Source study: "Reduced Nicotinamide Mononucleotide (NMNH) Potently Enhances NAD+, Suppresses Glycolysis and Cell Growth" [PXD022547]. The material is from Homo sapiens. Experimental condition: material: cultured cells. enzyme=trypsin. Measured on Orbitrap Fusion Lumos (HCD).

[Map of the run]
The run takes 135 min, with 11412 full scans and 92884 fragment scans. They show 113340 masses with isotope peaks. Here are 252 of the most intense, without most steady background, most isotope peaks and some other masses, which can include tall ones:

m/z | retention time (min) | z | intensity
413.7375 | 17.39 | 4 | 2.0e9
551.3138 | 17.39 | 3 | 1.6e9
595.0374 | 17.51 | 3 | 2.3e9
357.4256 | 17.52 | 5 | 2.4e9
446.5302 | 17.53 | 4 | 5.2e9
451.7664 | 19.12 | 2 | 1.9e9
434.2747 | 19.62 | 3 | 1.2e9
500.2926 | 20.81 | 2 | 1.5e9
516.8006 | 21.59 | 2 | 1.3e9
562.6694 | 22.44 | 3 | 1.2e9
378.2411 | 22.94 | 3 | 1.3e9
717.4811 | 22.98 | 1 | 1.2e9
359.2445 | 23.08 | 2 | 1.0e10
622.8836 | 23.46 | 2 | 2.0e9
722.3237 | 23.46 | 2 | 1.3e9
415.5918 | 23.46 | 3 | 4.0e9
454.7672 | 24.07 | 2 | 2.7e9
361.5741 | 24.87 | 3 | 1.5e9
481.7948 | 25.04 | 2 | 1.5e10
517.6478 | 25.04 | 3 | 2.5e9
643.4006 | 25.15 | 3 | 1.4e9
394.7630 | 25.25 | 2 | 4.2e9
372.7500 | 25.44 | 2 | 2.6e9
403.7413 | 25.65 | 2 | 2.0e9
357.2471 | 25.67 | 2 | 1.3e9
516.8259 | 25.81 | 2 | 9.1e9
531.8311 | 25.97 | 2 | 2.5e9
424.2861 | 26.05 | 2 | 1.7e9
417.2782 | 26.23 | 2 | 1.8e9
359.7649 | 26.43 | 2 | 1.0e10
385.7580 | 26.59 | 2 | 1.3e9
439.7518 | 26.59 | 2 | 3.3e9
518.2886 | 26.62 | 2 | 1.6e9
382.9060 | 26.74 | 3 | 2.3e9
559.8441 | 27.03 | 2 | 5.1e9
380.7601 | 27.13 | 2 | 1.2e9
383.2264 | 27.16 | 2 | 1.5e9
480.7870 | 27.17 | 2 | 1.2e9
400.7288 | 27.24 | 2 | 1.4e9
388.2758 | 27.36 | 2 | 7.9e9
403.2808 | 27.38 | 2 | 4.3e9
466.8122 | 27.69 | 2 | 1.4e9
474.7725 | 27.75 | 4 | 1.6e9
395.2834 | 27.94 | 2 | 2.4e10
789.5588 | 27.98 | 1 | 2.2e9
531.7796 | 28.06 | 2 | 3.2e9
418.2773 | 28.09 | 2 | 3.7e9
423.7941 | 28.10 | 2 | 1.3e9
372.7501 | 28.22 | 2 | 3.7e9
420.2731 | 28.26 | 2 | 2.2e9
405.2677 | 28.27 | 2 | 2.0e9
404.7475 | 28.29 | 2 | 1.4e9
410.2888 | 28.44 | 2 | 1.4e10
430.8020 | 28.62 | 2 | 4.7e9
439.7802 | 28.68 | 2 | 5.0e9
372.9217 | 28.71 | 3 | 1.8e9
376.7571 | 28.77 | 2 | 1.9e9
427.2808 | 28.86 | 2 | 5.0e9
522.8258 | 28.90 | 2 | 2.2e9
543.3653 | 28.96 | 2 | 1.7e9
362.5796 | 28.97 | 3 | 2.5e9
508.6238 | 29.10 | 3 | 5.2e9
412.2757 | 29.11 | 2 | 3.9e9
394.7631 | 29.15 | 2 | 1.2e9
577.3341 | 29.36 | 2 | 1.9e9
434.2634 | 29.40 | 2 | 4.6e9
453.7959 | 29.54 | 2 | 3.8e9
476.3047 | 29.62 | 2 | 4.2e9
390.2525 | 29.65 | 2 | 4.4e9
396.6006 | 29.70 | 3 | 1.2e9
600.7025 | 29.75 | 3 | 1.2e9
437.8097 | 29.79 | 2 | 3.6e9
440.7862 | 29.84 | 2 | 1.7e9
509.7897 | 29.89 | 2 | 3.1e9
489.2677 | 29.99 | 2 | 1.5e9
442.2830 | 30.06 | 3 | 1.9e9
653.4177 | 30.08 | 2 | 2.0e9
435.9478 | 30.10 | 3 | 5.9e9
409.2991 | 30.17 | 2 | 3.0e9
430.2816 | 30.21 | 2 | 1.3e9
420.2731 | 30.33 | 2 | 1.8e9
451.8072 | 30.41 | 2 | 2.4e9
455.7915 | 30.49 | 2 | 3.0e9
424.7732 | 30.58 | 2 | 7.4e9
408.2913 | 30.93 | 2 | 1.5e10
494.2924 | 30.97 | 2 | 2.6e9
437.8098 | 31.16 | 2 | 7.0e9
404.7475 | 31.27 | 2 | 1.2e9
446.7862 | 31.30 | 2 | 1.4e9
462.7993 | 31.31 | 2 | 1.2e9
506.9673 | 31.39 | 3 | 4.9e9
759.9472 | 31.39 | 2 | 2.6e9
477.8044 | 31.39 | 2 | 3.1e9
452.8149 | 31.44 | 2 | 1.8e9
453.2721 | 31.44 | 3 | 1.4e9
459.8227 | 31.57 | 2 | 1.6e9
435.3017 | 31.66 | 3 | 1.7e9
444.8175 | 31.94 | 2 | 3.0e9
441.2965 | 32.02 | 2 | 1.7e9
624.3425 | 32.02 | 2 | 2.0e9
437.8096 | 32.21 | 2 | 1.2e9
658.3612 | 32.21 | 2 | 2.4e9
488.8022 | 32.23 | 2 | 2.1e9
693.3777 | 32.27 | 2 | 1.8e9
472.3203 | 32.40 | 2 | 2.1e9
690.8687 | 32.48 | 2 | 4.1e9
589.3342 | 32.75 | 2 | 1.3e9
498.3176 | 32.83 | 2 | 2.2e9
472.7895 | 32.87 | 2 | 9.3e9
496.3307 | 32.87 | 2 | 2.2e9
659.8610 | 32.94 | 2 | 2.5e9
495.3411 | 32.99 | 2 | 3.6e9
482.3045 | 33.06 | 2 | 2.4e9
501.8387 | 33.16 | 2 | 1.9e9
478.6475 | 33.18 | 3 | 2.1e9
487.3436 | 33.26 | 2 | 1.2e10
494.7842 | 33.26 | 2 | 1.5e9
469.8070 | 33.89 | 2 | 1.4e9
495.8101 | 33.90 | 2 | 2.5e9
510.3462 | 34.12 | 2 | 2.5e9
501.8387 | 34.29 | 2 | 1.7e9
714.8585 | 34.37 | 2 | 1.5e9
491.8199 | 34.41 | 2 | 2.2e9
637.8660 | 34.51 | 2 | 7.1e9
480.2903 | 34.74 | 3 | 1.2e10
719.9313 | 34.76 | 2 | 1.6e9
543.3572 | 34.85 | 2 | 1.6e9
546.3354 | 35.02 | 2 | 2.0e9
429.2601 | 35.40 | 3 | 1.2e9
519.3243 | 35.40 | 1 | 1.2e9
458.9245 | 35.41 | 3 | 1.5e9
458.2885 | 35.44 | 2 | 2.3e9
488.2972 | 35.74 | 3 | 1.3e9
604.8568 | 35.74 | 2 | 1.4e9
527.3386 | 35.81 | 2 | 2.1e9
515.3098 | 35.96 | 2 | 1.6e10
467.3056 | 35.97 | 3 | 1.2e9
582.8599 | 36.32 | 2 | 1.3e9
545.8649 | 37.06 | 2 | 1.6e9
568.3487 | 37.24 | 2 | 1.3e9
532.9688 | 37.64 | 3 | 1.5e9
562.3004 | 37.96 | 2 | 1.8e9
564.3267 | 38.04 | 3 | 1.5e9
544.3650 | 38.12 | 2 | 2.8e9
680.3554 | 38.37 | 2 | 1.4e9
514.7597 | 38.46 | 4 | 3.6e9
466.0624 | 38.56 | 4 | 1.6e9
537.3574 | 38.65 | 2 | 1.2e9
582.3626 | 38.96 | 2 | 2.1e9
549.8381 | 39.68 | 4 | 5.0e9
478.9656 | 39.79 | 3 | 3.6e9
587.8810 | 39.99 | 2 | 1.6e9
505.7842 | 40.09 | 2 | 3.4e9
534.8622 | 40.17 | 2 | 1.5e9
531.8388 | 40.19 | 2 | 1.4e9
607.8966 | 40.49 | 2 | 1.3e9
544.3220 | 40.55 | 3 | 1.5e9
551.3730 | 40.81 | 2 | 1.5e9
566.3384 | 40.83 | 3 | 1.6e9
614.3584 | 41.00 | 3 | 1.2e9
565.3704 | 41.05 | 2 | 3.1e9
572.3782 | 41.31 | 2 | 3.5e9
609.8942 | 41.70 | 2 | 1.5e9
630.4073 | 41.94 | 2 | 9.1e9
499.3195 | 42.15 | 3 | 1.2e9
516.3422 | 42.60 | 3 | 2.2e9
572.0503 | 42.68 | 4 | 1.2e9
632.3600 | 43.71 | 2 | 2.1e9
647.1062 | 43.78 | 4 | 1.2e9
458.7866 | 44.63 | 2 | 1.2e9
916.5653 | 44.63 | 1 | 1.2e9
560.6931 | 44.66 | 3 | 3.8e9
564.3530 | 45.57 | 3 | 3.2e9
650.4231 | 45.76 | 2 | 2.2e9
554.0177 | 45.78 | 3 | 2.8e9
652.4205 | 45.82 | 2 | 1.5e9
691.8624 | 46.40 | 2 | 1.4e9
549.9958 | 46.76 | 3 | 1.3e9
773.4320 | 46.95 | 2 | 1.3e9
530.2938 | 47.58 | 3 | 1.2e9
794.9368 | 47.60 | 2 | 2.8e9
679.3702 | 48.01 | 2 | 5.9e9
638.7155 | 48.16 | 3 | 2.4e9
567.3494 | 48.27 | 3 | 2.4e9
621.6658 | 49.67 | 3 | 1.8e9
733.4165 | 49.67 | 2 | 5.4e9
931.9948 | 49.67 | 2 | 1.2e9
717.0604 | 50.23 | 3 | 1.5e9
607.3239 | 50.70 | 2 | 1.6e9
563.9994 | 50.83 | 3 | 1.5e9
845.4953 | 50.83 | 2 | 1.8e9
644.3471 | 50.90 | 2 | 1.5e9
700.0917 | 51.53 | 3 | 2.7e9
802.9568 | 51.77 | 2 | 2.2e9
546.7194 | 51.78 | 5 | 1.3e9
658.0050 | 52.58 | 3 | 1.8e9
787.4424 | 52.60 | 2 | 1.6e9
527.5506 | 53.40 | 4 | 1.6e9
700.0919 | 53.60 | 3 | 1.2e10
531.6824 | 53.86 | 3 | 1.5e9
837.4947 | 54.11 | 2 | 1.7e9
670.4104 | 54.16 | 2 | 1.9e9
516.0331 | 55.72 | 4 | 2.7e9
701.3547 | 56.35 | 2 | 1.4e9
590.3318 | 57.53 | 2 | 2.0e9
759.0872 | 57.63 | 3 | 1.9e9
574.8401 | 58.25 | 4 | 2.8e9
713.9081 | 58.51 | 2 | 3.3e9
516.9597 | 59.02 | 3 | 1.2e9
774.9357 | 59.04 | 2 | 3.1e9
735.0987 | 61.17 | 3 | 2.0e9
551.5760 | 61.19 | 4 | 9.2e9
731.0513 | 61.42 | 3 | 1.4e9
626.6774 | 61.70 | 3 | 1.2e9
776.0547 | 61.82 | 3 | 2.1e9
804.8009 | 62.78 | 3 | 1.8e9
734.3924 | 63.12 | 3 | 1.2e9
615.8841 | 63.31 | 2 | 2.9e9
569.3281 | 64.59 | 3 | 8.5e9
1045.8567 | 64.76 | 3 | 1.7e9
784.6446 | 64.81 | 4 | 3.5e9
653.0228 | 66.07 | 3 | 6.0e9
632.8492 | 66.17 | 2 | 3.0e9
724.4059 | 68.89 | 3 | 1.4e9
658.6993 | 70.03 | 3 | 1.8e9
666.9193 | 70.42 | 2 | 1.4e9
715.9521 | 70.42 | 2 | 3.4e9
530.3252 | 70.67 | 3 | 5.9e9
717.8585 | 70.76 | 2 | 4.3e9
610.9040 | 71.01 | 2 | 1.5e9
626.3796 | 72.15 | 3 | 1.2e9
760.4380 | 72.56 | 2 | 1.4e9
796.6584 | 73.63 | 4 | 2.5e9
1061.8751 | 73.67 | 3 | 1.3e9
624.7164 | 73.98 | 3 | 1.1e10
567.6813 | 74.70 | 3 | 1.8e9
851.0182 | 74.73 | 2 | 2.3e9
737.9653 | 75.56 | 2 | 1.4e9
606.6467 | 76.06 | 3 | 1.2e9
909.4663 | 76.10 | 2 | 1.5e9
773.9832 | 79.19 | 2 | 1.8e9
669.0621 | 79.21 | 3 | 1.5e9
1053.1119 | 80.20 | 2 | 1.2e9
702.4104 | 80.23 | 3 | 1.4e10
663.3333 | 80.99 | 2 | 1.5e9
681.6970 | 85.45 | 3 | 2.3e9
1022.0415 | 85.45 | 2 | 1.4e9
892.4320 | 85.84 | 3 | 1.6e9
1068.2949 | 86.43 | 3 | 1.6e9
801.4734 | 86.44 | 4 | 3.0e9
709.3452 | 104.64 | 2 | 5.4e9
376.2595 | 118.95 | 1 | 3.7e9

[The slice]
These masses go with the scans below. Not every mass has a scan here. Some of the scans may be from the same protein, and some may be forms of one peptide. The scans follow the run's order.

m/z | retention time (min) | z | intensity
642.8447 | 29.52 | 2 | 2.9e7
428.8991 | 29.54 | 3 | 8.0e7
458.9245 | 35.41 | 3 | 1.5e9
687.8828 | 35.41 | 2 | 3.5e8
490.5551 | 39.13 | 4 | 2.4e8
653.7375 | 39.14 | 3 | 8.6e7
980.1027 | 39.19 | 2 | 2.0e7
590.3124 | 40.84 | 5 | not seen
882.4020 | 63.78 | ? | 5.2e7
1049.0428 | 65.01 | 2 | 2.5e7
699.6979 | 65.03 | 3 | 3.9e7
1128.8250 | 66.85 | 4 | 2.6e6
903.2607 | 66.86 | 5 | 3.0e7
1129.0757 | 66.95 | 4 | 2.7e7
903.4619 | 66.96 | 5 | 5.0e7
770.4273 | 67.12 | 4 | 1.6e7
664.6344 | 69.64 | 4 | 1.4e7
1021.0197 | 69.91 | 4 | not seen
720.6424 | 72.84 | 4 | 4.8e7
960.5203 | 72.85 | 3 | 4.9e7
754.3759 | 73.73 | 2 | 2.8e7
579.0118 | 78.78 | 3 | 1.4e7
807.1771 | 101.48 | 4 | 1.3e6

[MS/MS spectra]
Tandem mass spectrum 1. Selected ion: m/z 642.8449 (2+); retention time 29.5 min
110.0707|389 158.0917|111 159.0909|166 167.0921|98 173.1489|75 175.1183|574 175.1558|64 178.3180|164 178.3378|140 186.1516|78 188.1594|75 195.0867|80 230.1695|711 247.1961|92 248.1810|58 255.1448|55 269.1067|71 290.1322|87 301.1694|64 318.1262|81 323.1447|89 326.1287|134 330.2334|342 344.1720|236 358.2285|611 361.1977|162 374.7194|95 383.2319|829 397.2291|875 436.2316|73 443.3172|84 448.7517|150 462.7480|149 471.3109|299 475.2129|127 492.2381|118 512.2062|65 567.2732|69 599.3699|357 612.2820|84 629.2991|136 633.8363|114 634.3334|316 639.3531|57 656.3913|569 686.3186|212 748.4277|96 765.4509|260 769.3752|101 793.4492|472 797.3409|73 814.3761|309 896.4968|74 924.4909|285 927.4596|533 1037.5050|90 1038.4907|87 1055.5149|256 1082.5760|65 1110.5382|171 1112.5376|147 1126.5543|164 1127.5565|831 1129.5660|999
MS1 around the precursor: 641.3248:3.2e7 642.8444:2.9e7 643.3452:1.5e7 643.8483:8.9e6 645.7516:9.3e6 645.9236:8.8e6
Annotation: Imm-H = 110.0707; y1-NH3 = 158.0917; Imm-W = 159.0909; GH-CO internal = 167.0921; y1 = 175.1183; GH internal = 195.0867; whole tag = 230.1695; HM internal = 269.1067; MW-CO internal = 290.1322; MW internal = 318.1262; QGH internal = 323.1447; GHM internal = 326.1287; a1 = 330.2334; y2-NH3 = 344.1720; b1 = 358.2285; y2 = 361.1977; b5²⁺ = 397.2291; LQGH internal = 436.2316; a2 = 443.3172; b6²⁺ = 462.7480; b2 = 471.3109; y3-NH3 = 475.2129; y3 = 492.2381; GHMW internal = 512.2062; b3 = 599.3699; y4 = 629.2991; precursor-H2O²⁺ = 633.8363; precursor-NH3²⁺ = 634.3334; b4 = 656.3913; y5 = 686.3186; a5 = 765.4509; b5 = 793.4492; y6 = 814.3761; a6 = 896.4968; b6 = 924.4909; y7 = 927.4596
ID: [TMT6plex]-QLQGHMWR [0.99]

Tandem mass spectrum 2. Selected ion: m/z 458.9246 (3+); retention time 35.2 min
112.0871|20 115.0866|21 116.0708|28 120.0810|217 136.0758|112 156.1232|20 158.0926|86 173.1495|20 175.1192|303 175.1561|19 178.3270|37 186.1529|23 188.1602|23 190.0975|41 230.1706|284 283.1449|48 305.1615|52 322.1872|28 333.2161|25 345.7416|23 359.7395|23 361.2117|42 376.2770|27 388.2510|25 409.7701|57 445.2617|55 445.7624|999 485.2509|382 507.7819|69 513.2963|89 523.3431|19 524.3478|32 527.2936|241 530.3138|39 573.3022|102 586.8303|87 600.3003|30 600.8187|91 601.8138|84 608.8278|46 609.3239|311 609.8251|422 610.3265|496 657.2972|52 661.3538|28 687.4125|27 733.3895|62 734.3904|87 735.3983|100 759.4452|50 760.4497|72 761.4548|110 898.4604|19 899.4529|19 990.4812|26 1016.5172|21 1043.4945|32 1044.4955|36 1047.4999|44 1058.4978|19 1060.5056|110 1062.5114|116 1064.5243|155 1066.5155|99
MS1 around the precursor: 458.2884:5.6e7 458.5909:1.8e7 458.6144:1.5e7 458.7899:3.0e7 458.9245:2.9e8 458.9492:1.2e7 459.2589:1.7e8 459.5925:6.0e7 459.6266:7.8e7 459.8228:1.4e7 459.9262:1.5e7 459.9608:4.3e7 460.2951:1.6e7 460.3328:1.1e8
Annotation: Imm-R-NH3 = 112.0871; Imm-F = 120.0810; Imm-Y = 136.0758; y1-NH3 = 158.0926; y1 = 175.1192; whole tag = 230.1706; y2-NH3 = 305.1615; y2 = 322.1872; a1 = 333.2161; b2²⁺ = 359.7395; b1 = 361.2117; b3²⁺ = 388.2510; b4²⁺ = 445.7624; y3 = 485.2509; y6²⁺ = 507.7819; b5²⁺ = 527.2936; K[TMT6plex]GD internal = 530.3138; y5 = 657.2972
ID: [TMT6plex]-MK[TMT6plex]GDYFR [0.99]

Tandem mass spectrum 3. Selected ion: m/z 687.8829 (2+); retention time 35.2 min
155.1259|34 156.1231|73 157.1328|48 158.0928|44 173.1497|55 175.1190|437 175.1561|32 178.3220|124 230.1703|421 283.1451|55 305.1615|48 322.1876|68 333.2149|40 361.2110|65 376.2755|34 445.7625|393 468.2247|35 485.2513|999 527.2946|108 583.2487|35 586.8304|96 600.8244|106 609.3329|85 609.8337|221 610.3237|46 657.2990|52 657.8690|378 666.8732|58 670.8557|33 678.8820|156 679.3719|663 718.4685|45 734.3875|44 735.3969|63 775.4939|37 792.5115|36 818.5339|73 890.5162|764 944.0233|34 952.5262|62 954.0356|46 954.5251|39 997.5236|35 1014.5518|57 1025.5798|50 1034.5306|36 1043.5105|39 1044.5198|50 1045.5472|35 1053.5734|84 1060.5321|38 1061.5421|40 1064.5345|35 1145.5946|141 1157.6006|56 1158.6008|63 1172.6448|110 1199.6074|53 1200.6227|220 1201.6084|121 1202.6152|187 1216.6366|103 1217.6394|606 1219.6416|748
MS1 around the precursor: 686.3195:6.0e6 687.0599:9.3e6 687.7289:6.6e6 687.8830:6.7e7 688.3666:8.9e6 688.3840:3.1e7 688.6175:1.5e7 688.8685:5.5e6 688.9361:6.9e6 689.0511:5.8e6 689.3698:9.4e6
The same neutral mass as scan 2, at another charge and at about the same time. Shared peaks include scan 2's b1, b4²⁺, b5²⁺, y1, y2, y3 and y5.
Annotation: y1-NH3 = 158.0928; y1 = 175.1190; whole tag = 230.1703; y2-NH3 = 305.1615; y2 = 322.1876; a1 = 333.2149; b1 = 361.2110; b4²⁺ = 445.7625; y3-NH3 = 468.2247; y3 = 485.2513; b5²⁺ = 527.2946; y4-NH3 = 583.2487; b6²⁺ = 600.8244; y5 = 657.2990; precursor-H2O²⁺ = 678.8820; precursor-NH3²⁺ = 679.3719; b2 = 718.4685; b3 = 775.4939; b4 = 890.5162; y6-NH3 = 997.5236; y6 = 1014.5518; a5 = 1025.5798; b5 = 1053.5734
ID: [TMT6plex]-MK[TMT6plex]GDYFR [0.99]

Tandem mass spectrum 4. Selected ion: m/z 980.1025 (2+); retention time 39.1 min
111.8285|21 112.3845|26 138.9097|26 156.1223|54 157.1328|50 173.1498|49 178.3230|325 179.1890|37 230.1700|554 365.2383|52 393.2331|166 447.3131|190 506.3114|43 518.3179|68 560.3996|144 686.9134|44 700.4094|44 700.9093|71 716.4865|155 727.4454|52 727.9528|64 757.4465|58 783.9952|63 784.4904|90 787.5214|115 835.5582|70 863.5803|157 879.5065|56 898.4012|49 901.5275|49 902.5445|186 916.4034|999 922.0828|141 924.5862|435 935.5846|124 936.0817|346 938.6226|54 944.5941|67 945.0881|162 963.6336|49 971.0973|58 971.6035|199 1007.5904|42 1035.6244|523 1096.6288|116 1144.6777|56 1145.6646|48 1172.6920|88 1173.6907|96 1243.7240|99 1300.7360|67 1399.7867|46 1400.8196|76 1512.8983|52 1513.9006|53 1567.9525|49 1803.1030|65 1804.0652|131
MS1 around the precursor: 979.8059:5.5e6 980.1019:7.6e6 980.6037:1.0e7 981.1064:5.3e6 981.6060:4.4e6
Annotation: whole tag = 230.1700; y2 = 447.3131; b5-NH3²⁺ = 506.3114; y3 = 560.3996; b8²⁺ = 700.4094; b8²⁺ 13C = 700.9093; y5 = 784.4904; precursor-H2O²⁺ = 971.0973; precursor-NH3²⁺ = 971.6035; y8 = 1144.6777; b9 = 1512.8983; b9 13C = 1513.9006
ID: [TMT6plex]-LDK[TMT6plex]VNFSHLAK[TMT6plex] [0.90]

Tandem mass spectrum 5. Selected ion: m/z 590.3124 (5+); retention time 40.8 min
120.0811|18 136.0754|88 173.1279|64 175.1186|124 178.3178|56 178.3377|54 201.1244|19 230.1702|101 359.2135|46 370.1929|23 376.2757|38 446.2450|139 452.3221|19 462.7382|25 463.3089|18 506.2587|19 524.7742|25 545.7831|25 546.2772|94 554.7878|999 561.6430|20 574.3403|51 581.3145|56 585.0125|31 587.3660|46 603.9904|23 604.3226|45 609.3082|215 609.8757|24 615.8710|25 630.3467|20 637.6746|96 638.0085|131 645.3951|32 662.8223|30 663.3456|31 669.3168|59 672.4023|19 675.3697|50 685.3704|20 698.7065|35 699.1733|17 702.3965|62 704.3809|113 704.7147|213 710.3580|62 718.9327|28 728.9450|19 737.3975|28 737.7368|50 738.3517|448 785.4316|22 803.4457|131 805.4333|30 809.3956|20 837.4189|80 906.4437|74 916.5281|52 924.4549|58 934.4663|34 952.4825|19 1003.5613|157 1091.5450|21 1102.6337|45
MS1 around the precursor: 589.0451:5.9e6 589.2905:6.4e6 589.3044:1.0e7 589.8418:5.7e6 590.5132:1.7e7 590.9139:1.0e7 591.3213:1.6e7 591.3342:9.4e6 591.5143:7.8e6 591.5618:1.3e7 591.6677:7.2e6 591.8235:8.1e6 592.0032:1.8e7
Annotation: Imm-Y = 136.0754; SL-CO internal = 173.1279; y1 = 175.1186; SL internal = 201.1244; whole tag = 230.1702; b1 = 359.2135; y9³⁺ = 370.1929; b2 = 446.2450; y8²⁺ = 506.2587; y9-H2O²⁺ = 545.7831; y9-NH3²⁺ = 546.2772; y9²⁺ = 554.7878; K[TMT6plex]TD internal = 574.3403; a3 = 581.3145; y13³⁺ = 603.9904; y13³⁺ 13C = 604.3226; b3 = 609.3082; y14³⁺ = 637.6746; y14³⁺ 13C = 638.0085; y11²⁺ = 662.8223; y5 = 669.3168; y15³⁺ = 675.3697; QK[TMT6plex]TD internal = 702.3965; y16³⁺ = 704.3809; y16³⁺ 13C = 704.7147; a4 = 710.3580; y17³⁺ = 737.3975; y17³⁺ 13C = 737.7368; b4 = 738.3517; b10-H2O²⁺ = 803.4457; b5 = 837.4189; b6-H2O = 906.4437; b6 = 924.4549; y9-NH3 = 1091.5450
ID: [TMT6plex]-ESYEVSLTQK[TMT6plex]TDPSVRPMHER [0.99]

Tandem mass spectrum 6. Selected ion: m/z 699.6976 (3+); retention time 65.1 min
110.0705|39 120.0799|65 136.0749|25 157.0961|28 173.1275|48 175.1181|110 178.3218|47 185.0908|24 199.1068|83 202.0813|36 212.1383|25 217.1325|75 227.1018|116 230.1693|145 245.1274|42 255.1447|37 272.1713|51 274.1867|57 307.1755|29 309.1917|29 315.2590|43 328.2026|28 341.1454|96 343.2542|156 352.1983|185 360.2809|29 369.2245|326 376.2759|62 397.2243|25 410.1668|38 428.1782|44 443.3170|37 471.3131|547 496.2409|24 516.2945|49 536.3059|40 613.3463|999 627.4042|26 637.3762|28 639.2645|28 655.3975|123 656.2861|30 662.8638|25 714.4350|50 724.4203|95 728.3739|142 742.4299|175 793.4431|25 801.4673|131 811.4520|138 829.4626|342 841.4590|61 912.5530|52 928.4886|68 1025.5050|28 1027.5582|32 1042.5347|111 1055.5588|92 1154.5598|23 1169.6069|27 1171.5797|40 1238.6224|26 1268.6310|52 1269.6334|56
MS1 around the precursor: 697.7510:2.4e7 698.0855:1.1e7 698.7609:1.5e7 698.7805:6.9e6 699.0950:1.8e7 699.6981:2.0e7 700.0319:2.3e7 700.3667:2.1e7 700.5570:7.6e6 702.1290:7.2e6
Annotation: Imm-F = 120.0799; PS-CO internal = 157.0961; y1 = 175.1181; PS internal = 185.0908; PE-CO internal = 199.1068; NS internal = 202.0813; PF-CO internal = 217.1325; PE internal = 227.1018; whole tag = 230.1693; PF internal = 245.1274; y2-NH3 = 255.1447; y2 = 272.1713; y5²⁺ = 307.1755; a1 = 315.2590; PEN internal = 341.1454; b1 = 343.2542; y3-NH3 = 352.1983; y3 = 369.2245; SPEN internal = 428.1782; a2 = 443.3170; b2 = 471.3131; y4 = 516.2945; y5 = 613.3463; a4 = 627.4042; b4 = 655.3975; PENSLD internal = 656.2861; a5 = 714.4350; b5-H2O = 724.4203; y6 = 728.3739; b5 = 742.4299; a6 = 801.4673; b6-H2O = 811.4520; b6 = 829.4626; y7 = 841.4590; y8 = 928.4886; y9-NH3 = 1025.5050; a8 = 1027.5582; y9 = 1042.5347; b8 = 1055.5588; b9 = 1169.6069; y10 = 1171.5797; b10-H2O = 1238.6224; y11 = 1268.6310; y11 13C = 1269.6334
ID: [TMT6plex]-LQPSSSPENSLDPFPPR [0.99]

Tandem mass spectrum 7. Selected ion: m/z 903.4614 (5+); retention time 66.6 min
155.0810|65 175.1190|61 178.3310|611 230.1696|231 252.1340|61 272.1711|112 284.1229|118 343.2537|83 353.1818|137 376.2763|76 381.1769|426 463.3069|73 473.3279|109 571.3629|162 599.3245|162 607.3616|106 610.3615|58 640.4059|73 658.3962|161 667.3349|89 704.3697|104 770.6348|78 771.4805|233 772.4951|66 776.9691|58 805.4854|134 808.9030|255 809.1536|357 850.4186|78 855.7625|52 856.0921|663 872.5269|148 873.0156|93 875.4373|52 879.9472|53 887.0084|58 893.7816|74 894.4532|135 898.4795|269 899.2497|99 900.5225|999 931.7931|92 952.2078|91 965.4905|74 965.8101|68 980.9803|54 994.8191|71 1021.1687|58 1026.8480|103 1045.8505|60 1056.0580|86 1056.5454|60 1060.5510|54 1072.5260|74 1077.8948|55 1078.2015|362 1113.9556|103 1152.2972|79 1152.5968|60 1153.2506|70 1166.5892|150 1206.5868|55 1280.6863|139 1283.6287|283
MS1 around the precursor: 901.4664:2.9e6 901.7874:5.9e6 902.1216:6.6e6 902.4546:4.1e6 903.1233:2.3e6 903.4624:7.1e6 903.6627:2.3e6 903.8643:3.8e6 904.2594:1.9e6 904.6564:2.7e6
Annotation: PG internal = 155.0810; whole tag = 230.1696; PPG internal = 252.1340; PGE internal = 284.1229; b1 = 343.2537; y5-NH3²⁺ = 353.1818; y1 = 376.2763; EPPG internal = 381.1769; b3 = 571.3629; y13³⁺ = 599.3245; y4 = 607.3616; b4 = 658.3962; y16³⁺ = 704.3697; b5 = 771.4805; y20³⁺ = 856.0921; a6 = 872.5269; y21³⁺ = 893.7816; y13²⁺ = 898.4795; b6 = 900.5225; y22³⁺ = 931.7931; y23³⁺ = 965.4905; y25³⁺ = 1026.8480; y26³⁺ = 1045.8505; y16²⁺ = 1056.0580; y27³⁺ = 1078.2015; b10 = 1280.6863; y20²⁺ = 1283.6287
ID: [TMT6plex]-LLDSLEPPGEPGPSTNIPENDTVDGREEK[TMT6plex]SASDSSGK[TMT6plex] selected as M+1 [0.85]; else another sequence or form [0.15]

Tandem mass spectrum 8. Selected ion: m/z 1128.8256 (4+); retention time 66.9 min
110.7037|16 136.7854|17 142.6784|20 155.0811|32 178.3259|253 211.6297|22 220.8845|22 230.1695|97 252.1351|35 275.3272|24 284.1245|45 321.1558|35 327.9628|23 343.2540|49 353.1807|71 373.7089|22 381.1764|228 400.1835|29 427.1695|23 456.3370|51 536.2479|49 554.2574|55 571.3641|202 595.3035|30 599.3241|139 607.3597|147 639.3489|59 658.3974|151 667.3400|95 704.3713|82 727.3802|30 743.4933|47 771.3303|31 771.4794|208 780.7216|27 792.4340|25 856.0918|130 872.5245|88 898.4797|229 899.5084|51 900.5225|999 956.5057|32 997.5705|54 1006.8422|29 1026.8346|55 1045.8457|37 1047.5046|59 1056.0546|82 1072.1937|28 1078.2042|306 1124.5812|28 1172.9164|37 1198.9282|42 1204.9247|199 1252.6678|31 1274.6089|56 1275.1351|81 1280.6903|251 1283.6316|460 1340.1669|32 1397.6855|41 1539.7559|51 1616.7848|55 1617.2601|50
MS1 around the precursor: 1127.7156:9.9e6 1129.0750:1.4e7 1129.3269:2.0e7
Annotation: PG internal = 155.0811; whole tag = 230.1695; PPG internal = 252.1351; PGE internal = 284.1245; b1 = 343.2540; y5-NH3²⁺ = 353.1807; EPPG internal = 381.1764; PSTN internal = 400.1835; b2 = 456.3370; PGPSTN internal = 554.2574; b3 = 571.3641; y13³⁺ = 599.3241; y4 = 607.3597; b4 = 658.3974; y16³⁺ = 704.3713; b5 = 771.4794; y18³⁺ = 780.7216; y20³⁺ = 856.0918; a6 = 872.5245; y13²⁺ = 898.4797; b6 = 900.5225; b7 = 997.5705; y25³⁺ = 1026.8346; y26³⁺ = 1045.8457; y16²⁺ = 1056.0546; y27³⁺ = 1078.2042; precursor-NH3⁴⁺ = 1124.5812; y31³⁺ = 1204.9247; y20-H2O²⁺ = 1274.6089; y20-NH3²⁺ = 1275.1351; b10 = 1280.6903; y20²⁺ = 1283.6316; y21²⁺ = 1340.1669; y25²⁺ = 1539.7559; y27²⁺ = 1616.7848
ID: [TMT6plex]-LLDSLEPPGEPGPSTNIPENDTVDGREEK[TMT6plex]SASDSSGK[TMT6plex] [0.90]

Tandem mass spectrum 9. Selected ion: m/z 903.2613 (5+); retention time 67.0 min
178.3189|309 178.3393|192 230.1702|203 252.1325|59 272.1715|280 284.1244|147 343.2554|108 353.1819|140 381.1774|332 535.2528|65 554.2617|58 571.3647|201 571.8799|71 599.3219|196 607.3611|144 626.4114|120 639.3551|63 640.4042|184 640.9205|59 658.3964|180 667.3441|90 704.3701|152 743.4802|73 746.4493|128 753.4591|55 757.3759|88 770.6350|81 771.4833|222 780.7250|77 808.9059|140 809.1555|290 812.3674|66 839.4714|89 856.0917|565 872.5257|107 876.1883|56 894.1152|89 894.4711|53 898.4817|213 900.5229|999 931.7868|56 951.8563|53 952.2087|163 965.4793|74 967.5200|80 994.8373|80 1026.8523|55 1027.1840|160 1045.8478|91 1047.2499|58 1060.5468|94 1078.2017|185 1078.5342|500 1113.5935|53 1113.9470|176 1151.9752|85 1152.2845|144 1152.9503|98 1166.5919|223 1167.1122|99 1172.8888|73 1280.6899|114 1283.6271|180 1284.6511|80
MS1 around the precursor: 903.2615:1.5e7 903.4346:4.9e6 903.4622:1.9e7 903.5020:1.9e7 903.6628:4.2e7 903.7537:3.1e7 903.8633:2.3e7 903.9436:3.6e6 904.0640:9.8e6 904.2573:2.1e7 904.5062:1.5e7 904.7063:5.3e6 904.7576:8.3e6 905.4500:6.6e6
Same neutral mass as scan 8, in a different charge state and at about the same time. Shared peaks include scan 8's y13³⁺, y16³⁺, y18³⁺, y20²⁺, y20³⁺, y25³⁺, y26³⁺ and y27³⁺.
Annotation: whole tag = 230.1702; PPG internal = 252.1325; PGE internal = 284.1244; b1 = 343.2554; y5-NH3²⁺ = 353.1819; EPPG internal = 381.1774; PPGEPG internal = 535.2528; b3 = 571.3647; y13³⁺ = 599.3219; y4 = 607.3611; b4 = 658.3964; y16³⁺ = 704.3701; a5 = 743.4802; b5 = 771.4833; y18³⁺ = 780.7250; y20³⁺ = 856.0917; a6 = 872.5257; y13²⁺ = 898.4817; b6 = 900.5229; y23³⁺ = 965.4793; y25³⁺ = 1026.8523; y25³⁺ 13C = 1027.1840; y26³⁺ = 1045.8478; y27³⁺ = 1078.2017; y27³⁺ 13C = 1078.5342; b10 = 1280.6899; y20²⁺ = 1283.6271
ID: [TMT6plex]-LLDSLEPPGEPGPSTNIPENDTVDGREEK[TMT6plex]SASDSSGK[TMT6plex] [0.90]

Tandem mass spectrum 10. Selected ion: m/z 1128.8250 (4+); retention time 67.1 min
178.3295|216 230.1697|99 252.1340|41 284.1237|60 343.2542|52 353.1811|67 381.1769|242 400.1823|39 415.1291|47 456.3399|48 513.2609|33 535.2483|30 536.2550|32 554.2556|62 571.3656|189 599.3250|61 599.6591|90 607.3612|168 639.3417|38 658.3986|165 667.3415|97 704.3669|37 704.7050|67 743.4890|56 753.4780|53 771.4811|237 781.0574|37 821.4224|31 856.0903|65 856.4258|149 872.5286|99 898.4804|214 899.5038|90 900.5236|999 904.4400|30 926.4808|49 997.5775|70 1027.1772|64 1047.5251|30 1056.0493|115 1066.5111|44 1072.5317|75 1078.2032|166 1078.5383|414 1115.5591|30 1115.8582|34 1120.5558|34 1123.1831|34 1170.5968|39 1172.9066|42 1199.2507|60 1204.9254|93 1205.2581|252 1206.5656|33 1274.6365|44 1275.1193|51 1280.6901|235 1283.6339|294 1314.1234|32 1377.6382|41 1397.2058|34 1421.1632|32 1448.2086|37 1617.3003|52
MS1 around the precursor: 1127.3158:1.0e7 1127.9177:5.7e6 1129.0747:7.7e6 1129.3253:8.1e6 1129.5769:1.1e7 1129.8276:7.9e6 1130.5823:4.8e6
The same neutral mass as scan 9, at another charge and at about the same time. Shared peaks include that scan's b10, y4, y13²⁺, y13³⁺, y16³⁺, y20²⁺, y20³⁺ and y27³⁺.
Annotation: whole tag = 230.1697; PPG internal = 252.1340; PGE internal = 284.1237; b1 = 343.2542; y5-NH3²⁺ = 353.1811; EPPG internal = 381.1769; PSTN internal = 400.1823; b2 = 456.3399; PPGEPG internal = 535.2483; PGPSTN internal = 554.2556; b3 = 571.3656; y13³⁺ = 599.3250; y13³⁺ 13C = 599.6591; y4 = 607.3612; b4 = 658.3986; y16³⁺ = 704.3669; y16³⁺ 13C = 704.7050; a5 = 743.4890; b5-H2O = 753.4780; b5 = 771.4811; y20³⁺ = 856.0903; y20³⁺ 13C = 856.4258; a6 = 872.5286; y13²⁺ = 898.4804; b6 = 900.5236; b7 = 997.5775; y16²⁺ = 1056.0493; y27³⁺ = 1078.2032; y27³⁺ 13C = 1078.5383; y18²⁺ = 1170.5968; y31³⁺ = 1204.9254; y31³⁺ 13C = 1205.2581; y20-H2O²⁺ = 1274.6365; y20-NH3²⁺ = 1275.1193; b10 = 1280.6901; y20²⁺ = 1283.6339; y22²⁺ = 1397.2058
ID: [TMT6plex]-LLDSLEPPGEPGPSTNIPENDTVDGREEK[TMT6plex]SASDSSGK[TMT6plex] [0.90]

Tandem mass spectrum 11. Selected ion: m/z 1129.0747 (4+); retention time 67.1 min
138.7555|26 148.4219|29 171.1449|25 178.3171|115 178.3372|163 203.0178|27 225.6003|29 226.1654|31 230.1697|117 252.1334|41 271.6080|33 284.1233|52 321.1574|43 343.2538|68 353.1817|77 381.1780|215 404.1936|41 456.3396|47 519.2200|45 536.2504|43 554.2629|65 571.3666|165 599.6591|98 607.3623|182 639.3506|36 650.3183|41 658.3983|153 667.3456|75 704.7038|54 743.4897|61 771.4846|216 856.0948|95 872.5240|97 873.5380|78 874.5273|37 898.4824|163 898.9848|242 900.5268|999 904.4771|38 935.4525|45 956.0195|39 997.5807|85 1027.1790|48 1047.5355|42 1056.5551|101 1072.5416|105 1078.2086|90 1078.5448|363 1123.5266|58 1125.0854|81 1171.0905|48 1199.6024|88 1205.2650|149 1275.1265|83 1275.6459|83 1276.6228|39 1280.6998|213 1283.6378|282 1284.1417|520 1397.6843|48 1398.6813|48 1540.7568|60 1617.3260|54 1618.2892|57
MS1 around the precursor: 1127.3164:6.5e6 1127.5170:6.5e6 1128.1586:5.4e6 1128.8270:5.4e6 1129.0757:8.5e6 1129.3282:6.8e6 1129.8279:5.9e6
Annotation: whole tag = 230.1697; PPG internal = 252.1334; PGE internal = 284.1233; b1 = 343.2538; y5-NH3²⁺ = 353.1817; EPPG internal = 381.1780; b2 = 456.3396; PGPSTN internal = 554.2629; b3 = 571.3666; y4 = 607.3623; b4 = 658.3983; a5 = 743.4897; b5 = 771.4846; y13²⁺ = 898.4824; y13²⁺ 13C = 898.9848; b6 = 900.5268; b7 = 997.5807; y25³⁺ = 1027.1790; y16-NH3²⁺ = 1047.5355; y27³⁺ = 1078.5448; y18²⁺ = 1171.0905; y31³⁺ = 1205.2650; y20-H2O²⁺ = 1275.1265; b10 = 1280.6998; y20²⁺ = 1284.1417; y22²⁺ = 1397.6843; y27²⁺ = 1617.3260
ID: [TMT6plex]-LLDSLEPPGEPGPSTNIPEN[Deamidated]DTVDGREEK[TMT6plex]SASDSSGK[TMT6plex] [0.15]; else [TMT6plex]-LLDSLEPPGEPGPSTNIPENDTVDGREEK[TMT6plex]SASDSSGK[TMT6plex] selected as M+1 [0.15]; else [TMT6plex]-LLDSLEPPGEPGPSTN[Deamidated]IPENDTVDGREEK[TMT6plex]SASDSSGK[TMT6plex] [0.05]; else another sequence or form [0.65]

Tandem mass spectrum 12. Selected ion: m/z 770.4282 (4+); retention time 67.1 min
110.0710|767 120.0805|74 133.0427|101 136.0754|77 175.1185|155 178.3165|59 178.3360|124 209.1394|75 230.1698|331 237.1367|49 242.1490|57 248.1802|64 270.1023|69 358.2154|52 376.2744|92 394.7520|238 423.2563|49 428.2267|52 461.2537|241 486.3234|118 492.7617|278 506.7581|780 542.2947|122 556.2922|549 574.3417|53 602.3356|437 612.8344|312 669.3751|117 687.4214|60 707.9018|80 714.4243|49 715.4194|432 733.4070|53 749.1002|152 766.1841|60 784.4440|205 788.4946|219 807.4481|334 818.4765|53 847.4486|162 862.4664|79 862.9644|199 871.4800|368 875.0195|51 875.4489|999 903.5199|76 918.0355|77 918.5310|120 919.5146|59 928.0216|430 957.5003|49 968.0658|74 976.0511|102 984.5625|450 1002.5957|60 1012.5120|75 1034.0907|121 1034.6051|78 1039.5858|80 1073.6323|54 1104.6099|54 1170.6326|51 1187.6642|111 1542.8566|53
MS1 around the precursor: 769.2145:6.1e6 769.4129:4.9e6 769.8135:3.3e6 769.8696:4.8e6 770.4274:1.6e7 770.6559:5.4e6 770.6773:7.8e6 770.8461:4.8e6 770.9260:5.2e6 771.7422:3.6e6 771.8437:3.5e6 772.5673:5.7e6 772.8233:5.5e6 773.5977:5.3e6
Annotation: Imm-H = 110.0710; Imm-C(cam) = 133.0427; y1 = 175.1185; HV-CO internal = 209.1394; whole tag = 230.1698; HV internal = 237.1367; LQ internal = 242.1490; y4²⁺ = 394.7520; K[TMT6plex]Q internal = 486.3234; b7²⁺ = 506.7581; b8²⁺ = 556.2922; a4 = 574.3417; b4 = 602.3356; b9²⁺ = 612.8344; b10²⁺ = 669.3751; a5 = 687.4214; y10²⁺ = 707.9018; b5 = 715.4194; b11²⁺ = 733.4070; y4 = 788.4946; y13²⁺ = 807.4481; y14-H2O²⁺ = 862.4664; y14-NH3²⁺ = 862.9644; y14²⁺ = 871.4800; b6 = 875.4489; y5 = 903.5199; y15-NH3²⁺ = 919.5146; y15²⁺ = 928.0216; y16-NH3²⁺ = 976.0511; y16²⁺ = 984.5625; y6 = 1002.5957; b7 = 1012.5120; y17²⁺ = 1034.0907; y7 = 1073.6323; y8 = 1187.6642; y12 = 1542.8566
ID: [TMT6plex]-GSVEIC[Carbamidomethyl]HVLLQAGANINAVDK[TMT6plex]QQR [0.99]

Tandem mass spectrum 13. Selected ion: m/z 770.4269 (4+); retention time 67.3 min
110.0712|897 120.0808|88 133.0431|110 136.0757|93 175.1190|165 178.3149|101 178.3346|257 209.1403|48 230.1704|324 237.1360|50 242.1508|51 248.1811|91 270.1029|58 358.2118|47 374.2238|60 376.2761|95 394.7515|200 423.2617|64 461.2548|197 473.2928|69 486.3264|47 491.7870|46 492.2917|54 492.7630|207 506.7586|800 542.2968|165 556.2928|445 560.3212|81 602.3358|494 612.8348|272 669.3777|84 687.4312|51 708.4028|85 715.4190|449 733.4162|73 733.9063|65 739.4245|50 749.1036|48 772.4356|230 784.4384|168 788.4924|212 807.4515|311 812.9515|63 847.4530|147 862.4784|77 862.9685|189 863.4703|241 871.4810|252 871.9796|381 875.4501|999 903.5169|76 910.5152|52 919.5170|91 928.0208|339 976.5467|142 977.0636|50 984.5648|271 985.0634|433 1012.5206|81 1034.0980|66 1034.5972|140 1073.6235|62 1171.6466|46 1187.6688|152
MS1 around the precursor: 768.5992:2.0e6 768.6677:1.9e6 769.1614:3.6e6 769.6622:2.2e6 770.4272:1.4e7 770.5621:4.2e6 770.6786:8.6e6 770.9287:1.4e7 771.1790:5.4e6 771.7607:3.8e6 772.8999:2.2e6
The same precursor as scan 12 and at about the same time. Recurring here: that scan's y5, y7, y8, y13²⁺, y14²⁺, y15²⁺, y16²⁺ and y17²⁺.
Annotation: Imm-H = 110.0712; Imm-C(cam) = 133.0431; y1 = 175.1190; HV-CO internal = 209.1403; whole tag = 230.1704; HV internal = 237.1360; LQ internal = 242.1508; b2 = 374.2238; y4²⁺ = 394.7515; b3 = 473.2928; K[TMT6plex]Q internal = 486.3264; b7²⁺ = 506.7586; b8²⁺ = 556.2928; b4 = 602.3358; b9²⁺ = 612.8348; b10²⁺ = 669.3777; b5 = 715.4190; y4 = 788.4924; y13²⁺ = 807.4515; a6 = 847.4530; y14-H2O²⁺ = 862.4784; y14-NH3²⁺ = 862.9685; y14-NH3²⁺ 13C = 863.4703; y14²⁺ = 871.4810; y14²⁺ 13C = 871.9796; b6 = 875.4501; y5 = 903.5169; y15-NH3²⁺ = 919.5170; y15²⁺ = 928.0208; y16²⁺ = 984.5648; y16²⁺ 13C = 985.0634; y17²⁺ = 1034.0980; y17²⁺ 13C = 1034.5972; y7 = 1073.6235; y8 = 1187.6688
ID: [TMT6plex]-GSVEIC[Carbamidomethyl]HVLLQAGANINAVDK[TMT6plex]QQR [0.99]

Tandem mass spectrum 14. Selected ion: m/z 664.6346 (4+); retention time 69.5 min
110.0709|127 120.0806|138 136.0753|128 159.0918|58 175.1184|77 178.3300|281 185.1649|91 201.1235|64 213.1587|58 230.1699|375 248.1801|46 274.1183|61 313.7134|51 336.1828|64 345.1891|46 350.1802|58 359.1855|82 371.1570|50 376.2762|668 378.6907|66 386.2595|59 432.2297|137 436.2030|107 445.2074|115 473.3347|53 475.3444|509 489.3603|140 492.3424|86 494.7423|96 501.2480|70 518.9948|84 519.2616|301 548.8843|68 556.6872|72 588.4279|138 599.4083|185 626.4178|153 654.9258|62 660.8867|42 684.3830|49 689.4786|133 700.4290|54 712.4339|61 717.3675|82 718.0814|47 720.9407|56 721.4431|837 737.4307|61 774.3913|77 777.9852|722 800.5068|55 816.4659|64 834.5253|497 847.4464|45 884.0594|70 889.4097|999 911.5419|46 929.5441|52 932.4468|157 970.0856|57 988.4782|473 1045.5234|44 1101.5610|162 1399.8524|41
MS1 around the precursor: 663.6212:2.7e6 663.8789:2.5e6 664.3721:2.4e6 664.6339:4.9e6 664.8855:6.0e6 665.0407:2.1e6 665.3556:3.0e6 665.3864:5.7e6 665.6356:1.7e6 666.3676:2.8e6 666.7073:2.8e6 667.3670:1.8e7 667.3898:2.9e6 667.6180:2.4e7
Annotation: Imm-H = 110.0709; VL-CO internal = 185.1649; VL internal = 213.1587; whole tag = 230.1699; y3²⁺ = 313.7134; PTGD internal = 371.1570; y1 = 376.2762; b2 = 432.2297; y2 = 489.3603; y4²⁺ = 492.3424; b3-H2O = 501.2480; y9³⁺ = 518.9948; b3 = 519.2616; y5²⁺ = 548.8843; y10³⁺ = 556.6872; y6²⁺ = 599.4083; y3 = 626.4178; y7-H2O²⁺ = 654.9258; y8-H2O²⁺ = 712.4339; b5 = 717.3675; y8²⁺ = 721.4431; b6 = 774.3913; y9²⁺ = 777.9852; y10²⁺ = 834.5253; y11²⁺ = 884.0594; b7 = 889.4097; y13²⁺ = 970.0856; b8 = 988.4782; b9 = 1101.5610
ID: [TMT6plex]-SDSPTGDVLLDETLK[TMT6plex]HIK[TMT6plex] [0.99]

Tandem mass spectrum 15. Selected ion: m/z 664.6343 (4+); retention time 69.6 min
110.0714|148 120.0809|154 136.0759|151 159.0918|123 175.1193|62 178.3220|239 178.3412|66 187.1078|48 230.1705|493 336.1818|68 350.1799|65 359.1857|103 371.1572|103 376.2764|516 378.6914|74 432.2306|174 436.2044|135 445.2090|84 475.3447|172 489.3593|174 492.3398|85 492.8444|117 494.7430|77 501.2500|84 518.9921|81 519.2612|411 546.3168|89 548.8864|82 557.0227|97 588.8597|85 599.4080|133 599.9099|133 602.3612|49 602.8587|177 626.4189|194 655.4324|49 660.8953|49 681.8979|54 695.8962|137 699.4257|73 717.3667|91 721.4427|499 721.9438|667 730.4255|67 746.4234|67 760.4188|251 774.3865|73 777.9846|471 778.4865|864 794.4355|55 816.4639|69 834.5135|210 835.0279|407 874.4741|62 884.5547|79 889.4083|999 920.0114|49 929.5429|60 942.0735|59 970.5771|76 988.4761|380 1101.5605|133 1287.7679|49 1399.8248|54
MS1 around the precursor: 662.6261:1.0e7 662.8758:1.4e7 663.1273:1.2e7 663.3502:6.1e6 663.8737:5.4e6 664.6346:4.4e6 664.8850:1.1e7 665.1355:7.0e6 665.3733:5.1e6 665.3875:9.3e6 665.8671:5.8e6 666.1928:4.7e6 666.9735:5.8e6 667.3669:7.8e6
The same precursor as scan 14 and at about the same time. Recurring here: scan 14's y2, y3, y4²⁺, y5²⁺, y6²⁺, y8²⁺, y9²⁺ and y9³⁺.
Annotation: Imm-H = 110.0714; whole tag = 230.1705; PTGD internal = 371.1572; y1 = 376.2764; b2 = 432.2306; y2 = 489.3593; y4²⁺ = 492.3398; b3-H2O = 501.2500; y9³⁺ = 518.9921; b3 = 519.2612; y5²⁺ = 548.8864; y6²⁺ = 599.4080; y6²⁺ 13C = 599.9099; y3 = 626.4189; b5 = 717.3667; y8²⁺ = 721.4427; y8²⁺ 13C = 721.9438; b6 = 774.3865; y9²⁺ = 777.9846; y9²⁺ 13C = 778.4865; b7 = 889.4083; b8 = 988.4761; b9 = 1101.5605
ID: [TMT6plex]-SDSPTGDVLLDETLK[TMT6plex]HIK[TMT6plex] [0.99]

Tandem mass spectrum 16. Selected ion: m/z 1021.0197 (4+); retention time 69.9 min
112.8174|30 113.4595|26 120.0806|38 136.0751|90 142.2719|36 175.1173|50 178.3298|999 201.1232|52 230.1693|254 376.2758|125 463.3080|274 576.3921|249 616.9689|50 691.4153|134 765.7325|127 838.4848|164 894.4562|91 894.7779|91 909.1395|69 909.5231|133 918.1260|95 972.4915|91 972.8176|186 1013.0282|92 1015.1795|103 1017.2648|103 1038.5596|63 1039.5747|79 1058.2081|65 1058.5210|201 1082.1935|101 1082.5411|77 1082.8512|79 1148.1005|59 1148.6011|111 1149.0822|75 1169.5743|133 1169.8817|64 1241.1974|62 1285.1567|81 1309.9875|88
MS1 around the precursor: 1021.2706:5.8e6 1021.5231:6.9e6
Annotation: Imm-F = 120.0806; Imm-Y = 136.0751; whole tag = 230.1693; y1 = 376.2758; y2 = 463.3080; y3 = 576.3921; y4 = 691.4153; y5 = 838.4848; y6 = 909.5231; y7 = 1038.5596; y17²⁺ = 1058.5210; y8-H2O = 1148.6011
ID: [TMT6plex]-YLAEVAC[Carbamidomethyl]GDDRK[TMT6plex]QTIDNSQGAYQEAFDISK[TMT6plex] selected as M+1 [0.85]; else another sequence or form [0.15]

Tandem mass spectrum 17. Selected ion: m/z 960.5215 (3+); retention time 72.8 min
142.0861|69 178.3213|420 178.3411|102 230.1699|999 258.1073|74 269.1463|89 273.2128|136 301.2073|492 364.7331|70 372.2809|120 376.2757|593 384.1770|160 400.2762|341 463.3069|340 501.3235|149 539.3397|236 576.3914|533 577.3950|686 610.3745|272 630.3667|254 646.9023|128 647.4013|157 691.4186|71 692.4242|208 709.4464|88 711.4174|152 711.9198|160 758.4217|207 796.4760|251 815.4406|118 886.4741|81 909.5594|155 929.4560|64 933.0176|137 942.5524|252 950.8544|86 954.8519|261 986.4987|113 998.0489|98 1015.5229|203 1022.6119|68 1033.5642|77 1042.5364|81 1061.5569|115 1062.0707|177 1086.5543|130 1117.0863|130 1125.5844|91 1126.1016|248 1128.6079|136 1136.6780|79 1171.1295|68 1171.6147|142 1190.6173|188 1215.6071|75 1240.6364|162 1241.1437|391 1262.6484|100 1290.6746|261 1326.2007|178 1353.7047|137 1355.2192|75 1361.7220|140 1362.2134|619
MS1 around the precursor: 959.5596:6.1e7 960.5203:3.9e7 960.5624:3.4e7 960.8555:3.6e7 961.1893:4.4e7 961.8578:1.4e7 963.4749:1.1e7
Annotation: whole tag = 230.1699; EQ internal = 258.1073; a1 = 273.2128; b1 = 301.2073; a2 = 372.2809; y1 = 376.2757; b2 = 400.2762; b3 = 501.3235; y2 = 539.3397; y3 = 610.3745; b4 = 630.3667; y9²⁺ = 646.9023; y9²⁺ 13C = 647.4013; y4-NH3 = 692.4242; y4 = 709.4464; y10²⁺ = 711.4174; y10²⁺ 13C = 711.9198; b5 = 758.4217; y5 = 796.4760; b6 = 815.4406; b7 = 886.4741; y6 = 909.5594; b15²⁺ = 929.4560; y14²⁺ = 933.0176; precursor-NH3³⁺ = 954.8519; b8 = 1015.5229; b17²⁺ = 1042.5364; y17²⁺ = 1061.5569; y18-NH3²⁺ = 1117.0863; y18²⁺ = 1125.5844; b9 = 1128.6079; y8 = 1136.6780; b20²⁺ = 1171.1295; y20²⁺ = 1240.6364; y20²⁺ 13C = 1241.1437
ID: [TMT6plex]-AVTEQGAELSNEERNLLSVAYK[TMT6plex] [0.99]

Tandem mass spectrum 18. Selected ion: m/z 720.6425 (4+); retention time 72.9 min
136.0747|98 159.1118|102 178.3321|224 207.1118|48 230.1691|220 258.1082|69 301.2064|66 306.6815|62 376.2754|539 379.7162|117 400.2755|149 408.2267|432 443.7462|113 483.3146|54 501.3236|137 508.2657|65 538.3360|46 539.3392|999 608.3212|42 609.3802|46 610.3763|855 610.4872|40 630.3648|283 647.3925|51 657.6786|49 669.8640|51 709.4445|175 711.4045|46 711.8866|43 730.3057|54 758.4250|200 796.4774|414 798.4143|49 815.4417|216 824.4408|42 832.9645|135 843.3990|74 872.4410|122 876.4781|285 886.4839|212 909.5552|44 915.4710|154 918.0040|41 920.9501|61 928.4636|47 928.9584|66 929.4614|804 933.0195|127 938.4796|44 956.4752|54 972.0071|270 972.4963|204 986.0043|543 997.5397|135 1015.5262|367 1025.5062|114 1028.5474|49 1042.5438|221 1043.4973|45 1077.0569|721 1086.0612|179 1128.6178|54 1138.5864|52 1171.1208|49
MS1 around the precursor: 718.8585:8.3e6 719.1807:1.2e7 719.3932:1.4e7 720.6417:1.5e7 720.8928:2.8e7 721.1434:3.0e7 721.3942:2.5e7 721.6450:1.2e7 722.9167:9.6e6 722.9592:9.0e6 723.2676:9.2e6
Same neutral mass as scan 17, in a different charge state and at about the same time. Shared peaks include scan 17's b20²⁺, y1, y2, y3, y4, y5, y6 and y14²⁺.
Annotation: Imm-Y = 136.0747; whole tag = 230.1691; EQ internal = 258.1082; b1 = 301.2064; y1 = 376.2754; b2 = 400.2755; b3-H2O = 483.3146; b3 = 501.3236; y2 = 539.3392; y3 = 610.3763; b4 = 630.3648; y4 = 709.4445; b5 = 758.4250; y5 = 796.4774; b6-NH3 = 798.4143; b6 = 815.4417; y12²⁺ = 832.9645; b14²⁺ = 872.4410; y13²⁺ = 876.4781; b7 = 886.4839; y6 = 909.5552; b15-NH3²⁺ = 920.9501; b15²⁺ = 929.4614; y14²⁺ = 933.0195; b16²⁺ = 986.0043; y15²⁺ = 997.5397; b8 = 1015.5262; b17²⁺ = 1042.5438; b18-H2O²⁺ = 1077.0569; b18²⁺ = 1086.0612; b9 = 1128.6178; b20²⁺ = 1171.1208
ID: [TMT6plex]-AVTEQGAELSNEERNLLSVAYK[TMT6plex] [0.99]

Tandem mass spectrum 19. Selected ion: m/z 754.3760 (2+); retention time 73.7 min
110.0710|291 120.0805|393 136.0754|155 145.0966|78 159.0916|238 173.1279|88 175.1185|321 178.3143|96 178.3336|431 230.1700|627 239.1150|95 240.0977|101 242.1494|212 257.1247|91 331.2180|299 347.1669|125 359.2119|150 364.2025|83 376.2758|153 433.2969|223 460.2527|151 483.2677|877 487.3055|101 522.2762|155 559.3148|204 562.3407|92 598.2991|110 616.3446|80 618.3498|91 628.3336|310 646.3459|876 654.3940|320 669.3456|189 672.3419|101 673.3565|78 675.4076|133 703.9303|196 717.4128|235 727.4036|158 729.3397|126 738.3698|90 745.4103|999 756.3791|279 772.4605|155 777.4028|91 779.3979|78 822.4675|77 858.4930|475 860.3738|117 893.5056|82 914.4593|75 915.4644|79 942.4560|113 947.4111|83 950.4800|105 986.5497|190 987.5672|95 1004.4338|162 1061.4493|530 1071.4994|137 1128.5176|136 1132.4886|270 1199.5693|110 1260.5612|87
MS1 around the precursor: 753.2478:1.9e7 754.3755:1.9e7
Annotation: -
ID: not identified

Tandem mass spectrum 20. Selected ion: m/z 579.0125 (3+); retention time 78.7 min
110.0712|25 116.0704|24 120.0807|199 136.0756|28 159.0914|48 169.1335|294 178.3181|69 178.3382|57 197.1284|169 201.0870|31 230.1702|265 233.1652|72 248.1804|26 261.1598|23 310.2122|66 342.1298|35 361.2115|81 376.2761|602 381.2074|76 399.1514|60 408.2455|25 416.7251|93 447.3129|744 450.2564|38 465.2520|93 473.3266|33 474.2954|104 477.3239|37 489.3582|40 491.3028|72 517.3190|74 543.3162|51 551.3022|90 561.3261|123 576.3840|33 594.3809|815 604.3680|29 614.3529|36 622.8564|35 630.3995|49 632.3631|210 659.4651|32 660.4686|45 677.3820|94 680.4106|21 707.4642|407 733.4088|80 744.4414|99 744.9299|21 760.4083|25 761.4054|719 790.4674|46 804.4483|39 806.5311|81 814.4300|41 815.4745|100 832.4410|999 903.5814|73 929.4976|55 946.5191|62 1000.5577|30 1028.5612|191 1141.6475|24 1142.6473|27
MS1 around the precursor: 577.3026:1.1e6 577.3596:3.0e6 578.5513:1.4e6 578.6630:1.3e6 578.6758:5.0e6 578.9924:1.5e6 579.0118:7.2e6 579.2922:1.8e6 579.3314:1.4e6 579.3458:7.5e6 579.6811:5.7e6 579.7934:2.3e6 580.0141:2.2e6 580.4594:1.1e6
Annotation: Imm-F = 120.0807; PV-CO internal = 169.1335; PV internal = 197.1284; AE internal = 201.0870; whole tag = 230.1702; LF-CO internal = 233.1652; LF internal = 261.1598; PVL internal = 310.2122; b1 = 361.2115; y1 = 376.2761; y2 = 447.3129; b2 = 474.2954; b3-H2O = 543.3162; b3 = 561.3261; y3 = 594.3809; a4 = 604.3680; b4-H2O = 614.3529; y10-NH3²⁺ = 622.8564; b4 = 632.3631; y4 = 707.4642; a5 = 733.4088; b5 = 761.4054; a6 = 804.4483; y5 = 806.5311; b6-H2O = 814.4300; b6 = 832.4410; y6 = 903.5814; b7 = 929.4976; b8 = 1028.5612; b9 = 1141.6475; b9 13C = 1142.6473
ID: [TMT6plex]-MISAEAPVLFAK[TMT6plex] [0.99]

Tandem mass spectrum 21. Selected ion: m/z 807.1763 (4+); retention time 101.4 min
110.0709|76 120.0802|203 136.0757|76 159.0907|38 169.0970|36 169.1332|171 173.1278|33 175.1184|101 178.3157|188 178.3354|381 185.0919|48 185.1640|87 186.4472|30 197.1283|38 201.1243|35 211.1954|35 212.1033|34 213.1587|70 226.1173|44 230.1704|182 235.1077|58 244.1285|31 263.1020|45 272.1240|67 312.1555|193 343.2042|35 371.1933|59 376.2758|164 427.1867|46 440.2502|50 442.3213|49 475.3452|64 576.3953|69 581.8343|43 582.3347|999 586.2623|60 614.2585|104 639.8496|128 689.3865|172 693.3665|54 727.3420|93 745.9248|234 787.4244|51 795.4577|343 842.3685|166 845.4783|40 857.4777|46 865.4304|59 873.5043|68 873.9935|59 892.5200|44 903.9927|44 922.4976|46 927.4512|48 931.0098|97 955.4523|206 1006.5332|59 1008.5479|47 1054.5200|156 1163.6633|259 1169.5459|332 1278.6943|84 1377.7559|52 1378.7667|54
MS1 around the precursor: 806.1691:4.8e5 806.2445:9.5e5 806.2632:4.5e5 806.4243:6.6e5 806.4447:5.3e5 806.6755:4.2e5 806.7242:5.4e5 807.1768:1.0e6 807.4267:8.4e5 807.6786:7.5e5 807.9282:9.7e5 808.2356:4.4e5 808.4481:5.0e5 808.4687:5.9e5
Annotation: Imm-H = 110.0709; Imm-F = 120.0802; Imm-Y = 136.0757; PV-CO internal = 169.1332; y1 = 175.1184; LV-CO internal = 185.1640; PV internal = 197.1283; LV internal = 213.1587; whole tag = 230.1704; a2 = 235.1077; b2 = 263.1020; VDG internal = 272.1240; VDP internal = 312.1555; VDGV internal = 371.1933; y7²⁺ = 582.3347; a5 = 586.2623; b5 = 614.2585; y8²⁺ = 639.8496; y9²⁺ = 689.3865; b6 = 727.3420; y10²⁺ = 745.9248; y11²⁺ = 795.4577; b7 = 842.3685; y13²⁺ = 873.5043; y14-NH3²⁺ = 922.4976; a8 = 927.4512; y14²⁺ = 931.0098; b8 = 955.4523; b9 = 1054.5200; y7 = 1163.6633; b10 = 1169.5459; y8 = 1278.6943; y9 = 1377.7559; y9 13C = 1378.7667
ID: DFVDHIDLVDPVDGVVLVDPEYLK[TMT6plex]ER [0.99]

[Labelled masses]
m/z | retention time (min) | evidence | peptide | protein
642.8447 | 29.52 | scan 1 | [TMT6plex]-QLQGHMWR | ENOPH1
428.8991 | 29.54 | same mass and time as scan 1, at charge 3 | [TMT6plex]-QLQGHMWR | ENOPH1
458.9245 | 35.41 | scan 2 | [TMT6plex]-MK[TMT6plex]GDYFR | YWHAQ (or a close relative)
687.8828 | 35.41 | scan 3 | [TMT6plex]-MK[TMT6plex]GDYFR | YWHAQ (or a close relative)
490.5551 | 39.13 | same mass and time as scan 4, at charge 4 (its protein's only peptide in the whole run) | [TMT6plex]-LDK[TMT6plex]VNFSHLAK[TMT6plex] | IKBKE (rests on one peptide)
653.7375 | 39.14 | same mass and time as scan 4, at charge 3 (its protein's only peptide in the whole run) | [TMT6plex]-LDK[TMT6plex]VNFSHLAK[TMT6plex] | IKBKE (rests on one peptide)
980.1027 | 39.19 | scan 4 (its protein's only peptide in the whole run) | [TMT6plex]-LDK[TMT6plex]VNFSHLAK[TMT6plex] | IKBKE (rests on one peptide)
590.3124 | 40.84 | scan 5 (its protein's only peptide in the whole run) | [TMT6plex]-ESYEVSLTQK[TMT6plex]TDPSVRPMHER | OCIAD1 (rests on one peptide)
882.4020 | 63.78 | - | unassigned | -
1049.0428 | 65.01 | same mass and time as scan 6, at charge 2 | [TMT6plex]-LQPSSSPENSLDPFPPR | ATXN2L
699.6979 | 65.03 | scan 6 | [TMT6plex]-LQPSSSPENSLDPFPPR | ATXN2L
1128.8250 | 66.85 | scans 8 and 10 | [TMT6plex]-LLDSLEPPGEPGPSTNIPENDTVDGREEK[TMT6plex]SASDSSGK[TMT6plex] | TFG
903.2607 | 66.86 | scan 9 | [TMT6plex]-LLDSLEPPGEPGPSTNIPENDTVDGREEK[TMT6plex]SASDSSGK[TMT6plex] | TFG
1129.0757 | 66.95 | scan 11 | [TMT6plex]-LLDSLEPPGEPGPSTNIPEN[Deamidated]DTVDGREEK[TMT6plex]SASDSSGK[TMT6plex] (only a guess) | TFG, if the peptide is right
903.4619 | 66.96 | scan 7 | [TMT6plex]-LLDSLEPPGEPGPSTNIPENDTVDGREEK[TMT6plex]SASDSSGK[TMT6plex] selected as M+1 | TFG
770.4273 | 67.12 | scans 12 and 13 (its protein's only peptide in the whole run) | [TMT6plex]-GSVEIC[Carbamidomethyl]HVLLQAGANINAVDK[TMT6plex]QQR | EHMT2 (rests on one peptide)
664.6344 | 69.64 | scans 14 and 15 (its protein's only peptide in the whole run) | [TMT6plex]-SDSPTGDVLLDETLK[TMT6plex]HIK[TMT6plex] | GOLPH3L (rests on one peptide)
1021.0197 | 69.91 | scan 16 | [TMT6plex]-YLAEVAC[Carbamidomethyl]GDDRK[TMT6plex]QTIDNSQGAYQEAFDISK[TMT6plex] selected as M+1 | YWHAQ
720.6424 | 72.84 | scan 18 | [TMT6plex]-AVTEQGAELSNEERNLLSVAYK[TMT6plex] | YWHAQ
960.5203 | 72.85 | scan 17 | [TMT6plex]-AVTEQGAELSNEERNLLSVAYK[TMT6plex] | YWHAQ
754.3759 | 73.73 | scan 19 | unassigned | -
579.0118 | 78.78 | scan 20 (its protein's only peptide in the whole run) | [TMT6plex]-MISAEAPVLFAK[TMT6plex] | NFYC (rests on one peptide)
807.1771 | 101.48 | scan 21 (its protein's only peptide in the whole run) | DFVDHIDLVDPVDGVVLVDPEYLK[TMT6plex]ER | ARRB1 (rests on one peptide)

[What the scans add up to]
- Scans 2, 3, 16, 17 and 18: 3 peptides of 14-3-3 protein theta (YWHAQ, P27348). These scans cover residues 28-49 and 121-157 of its 245 residues. 1 of the peptides could also come from a close relative.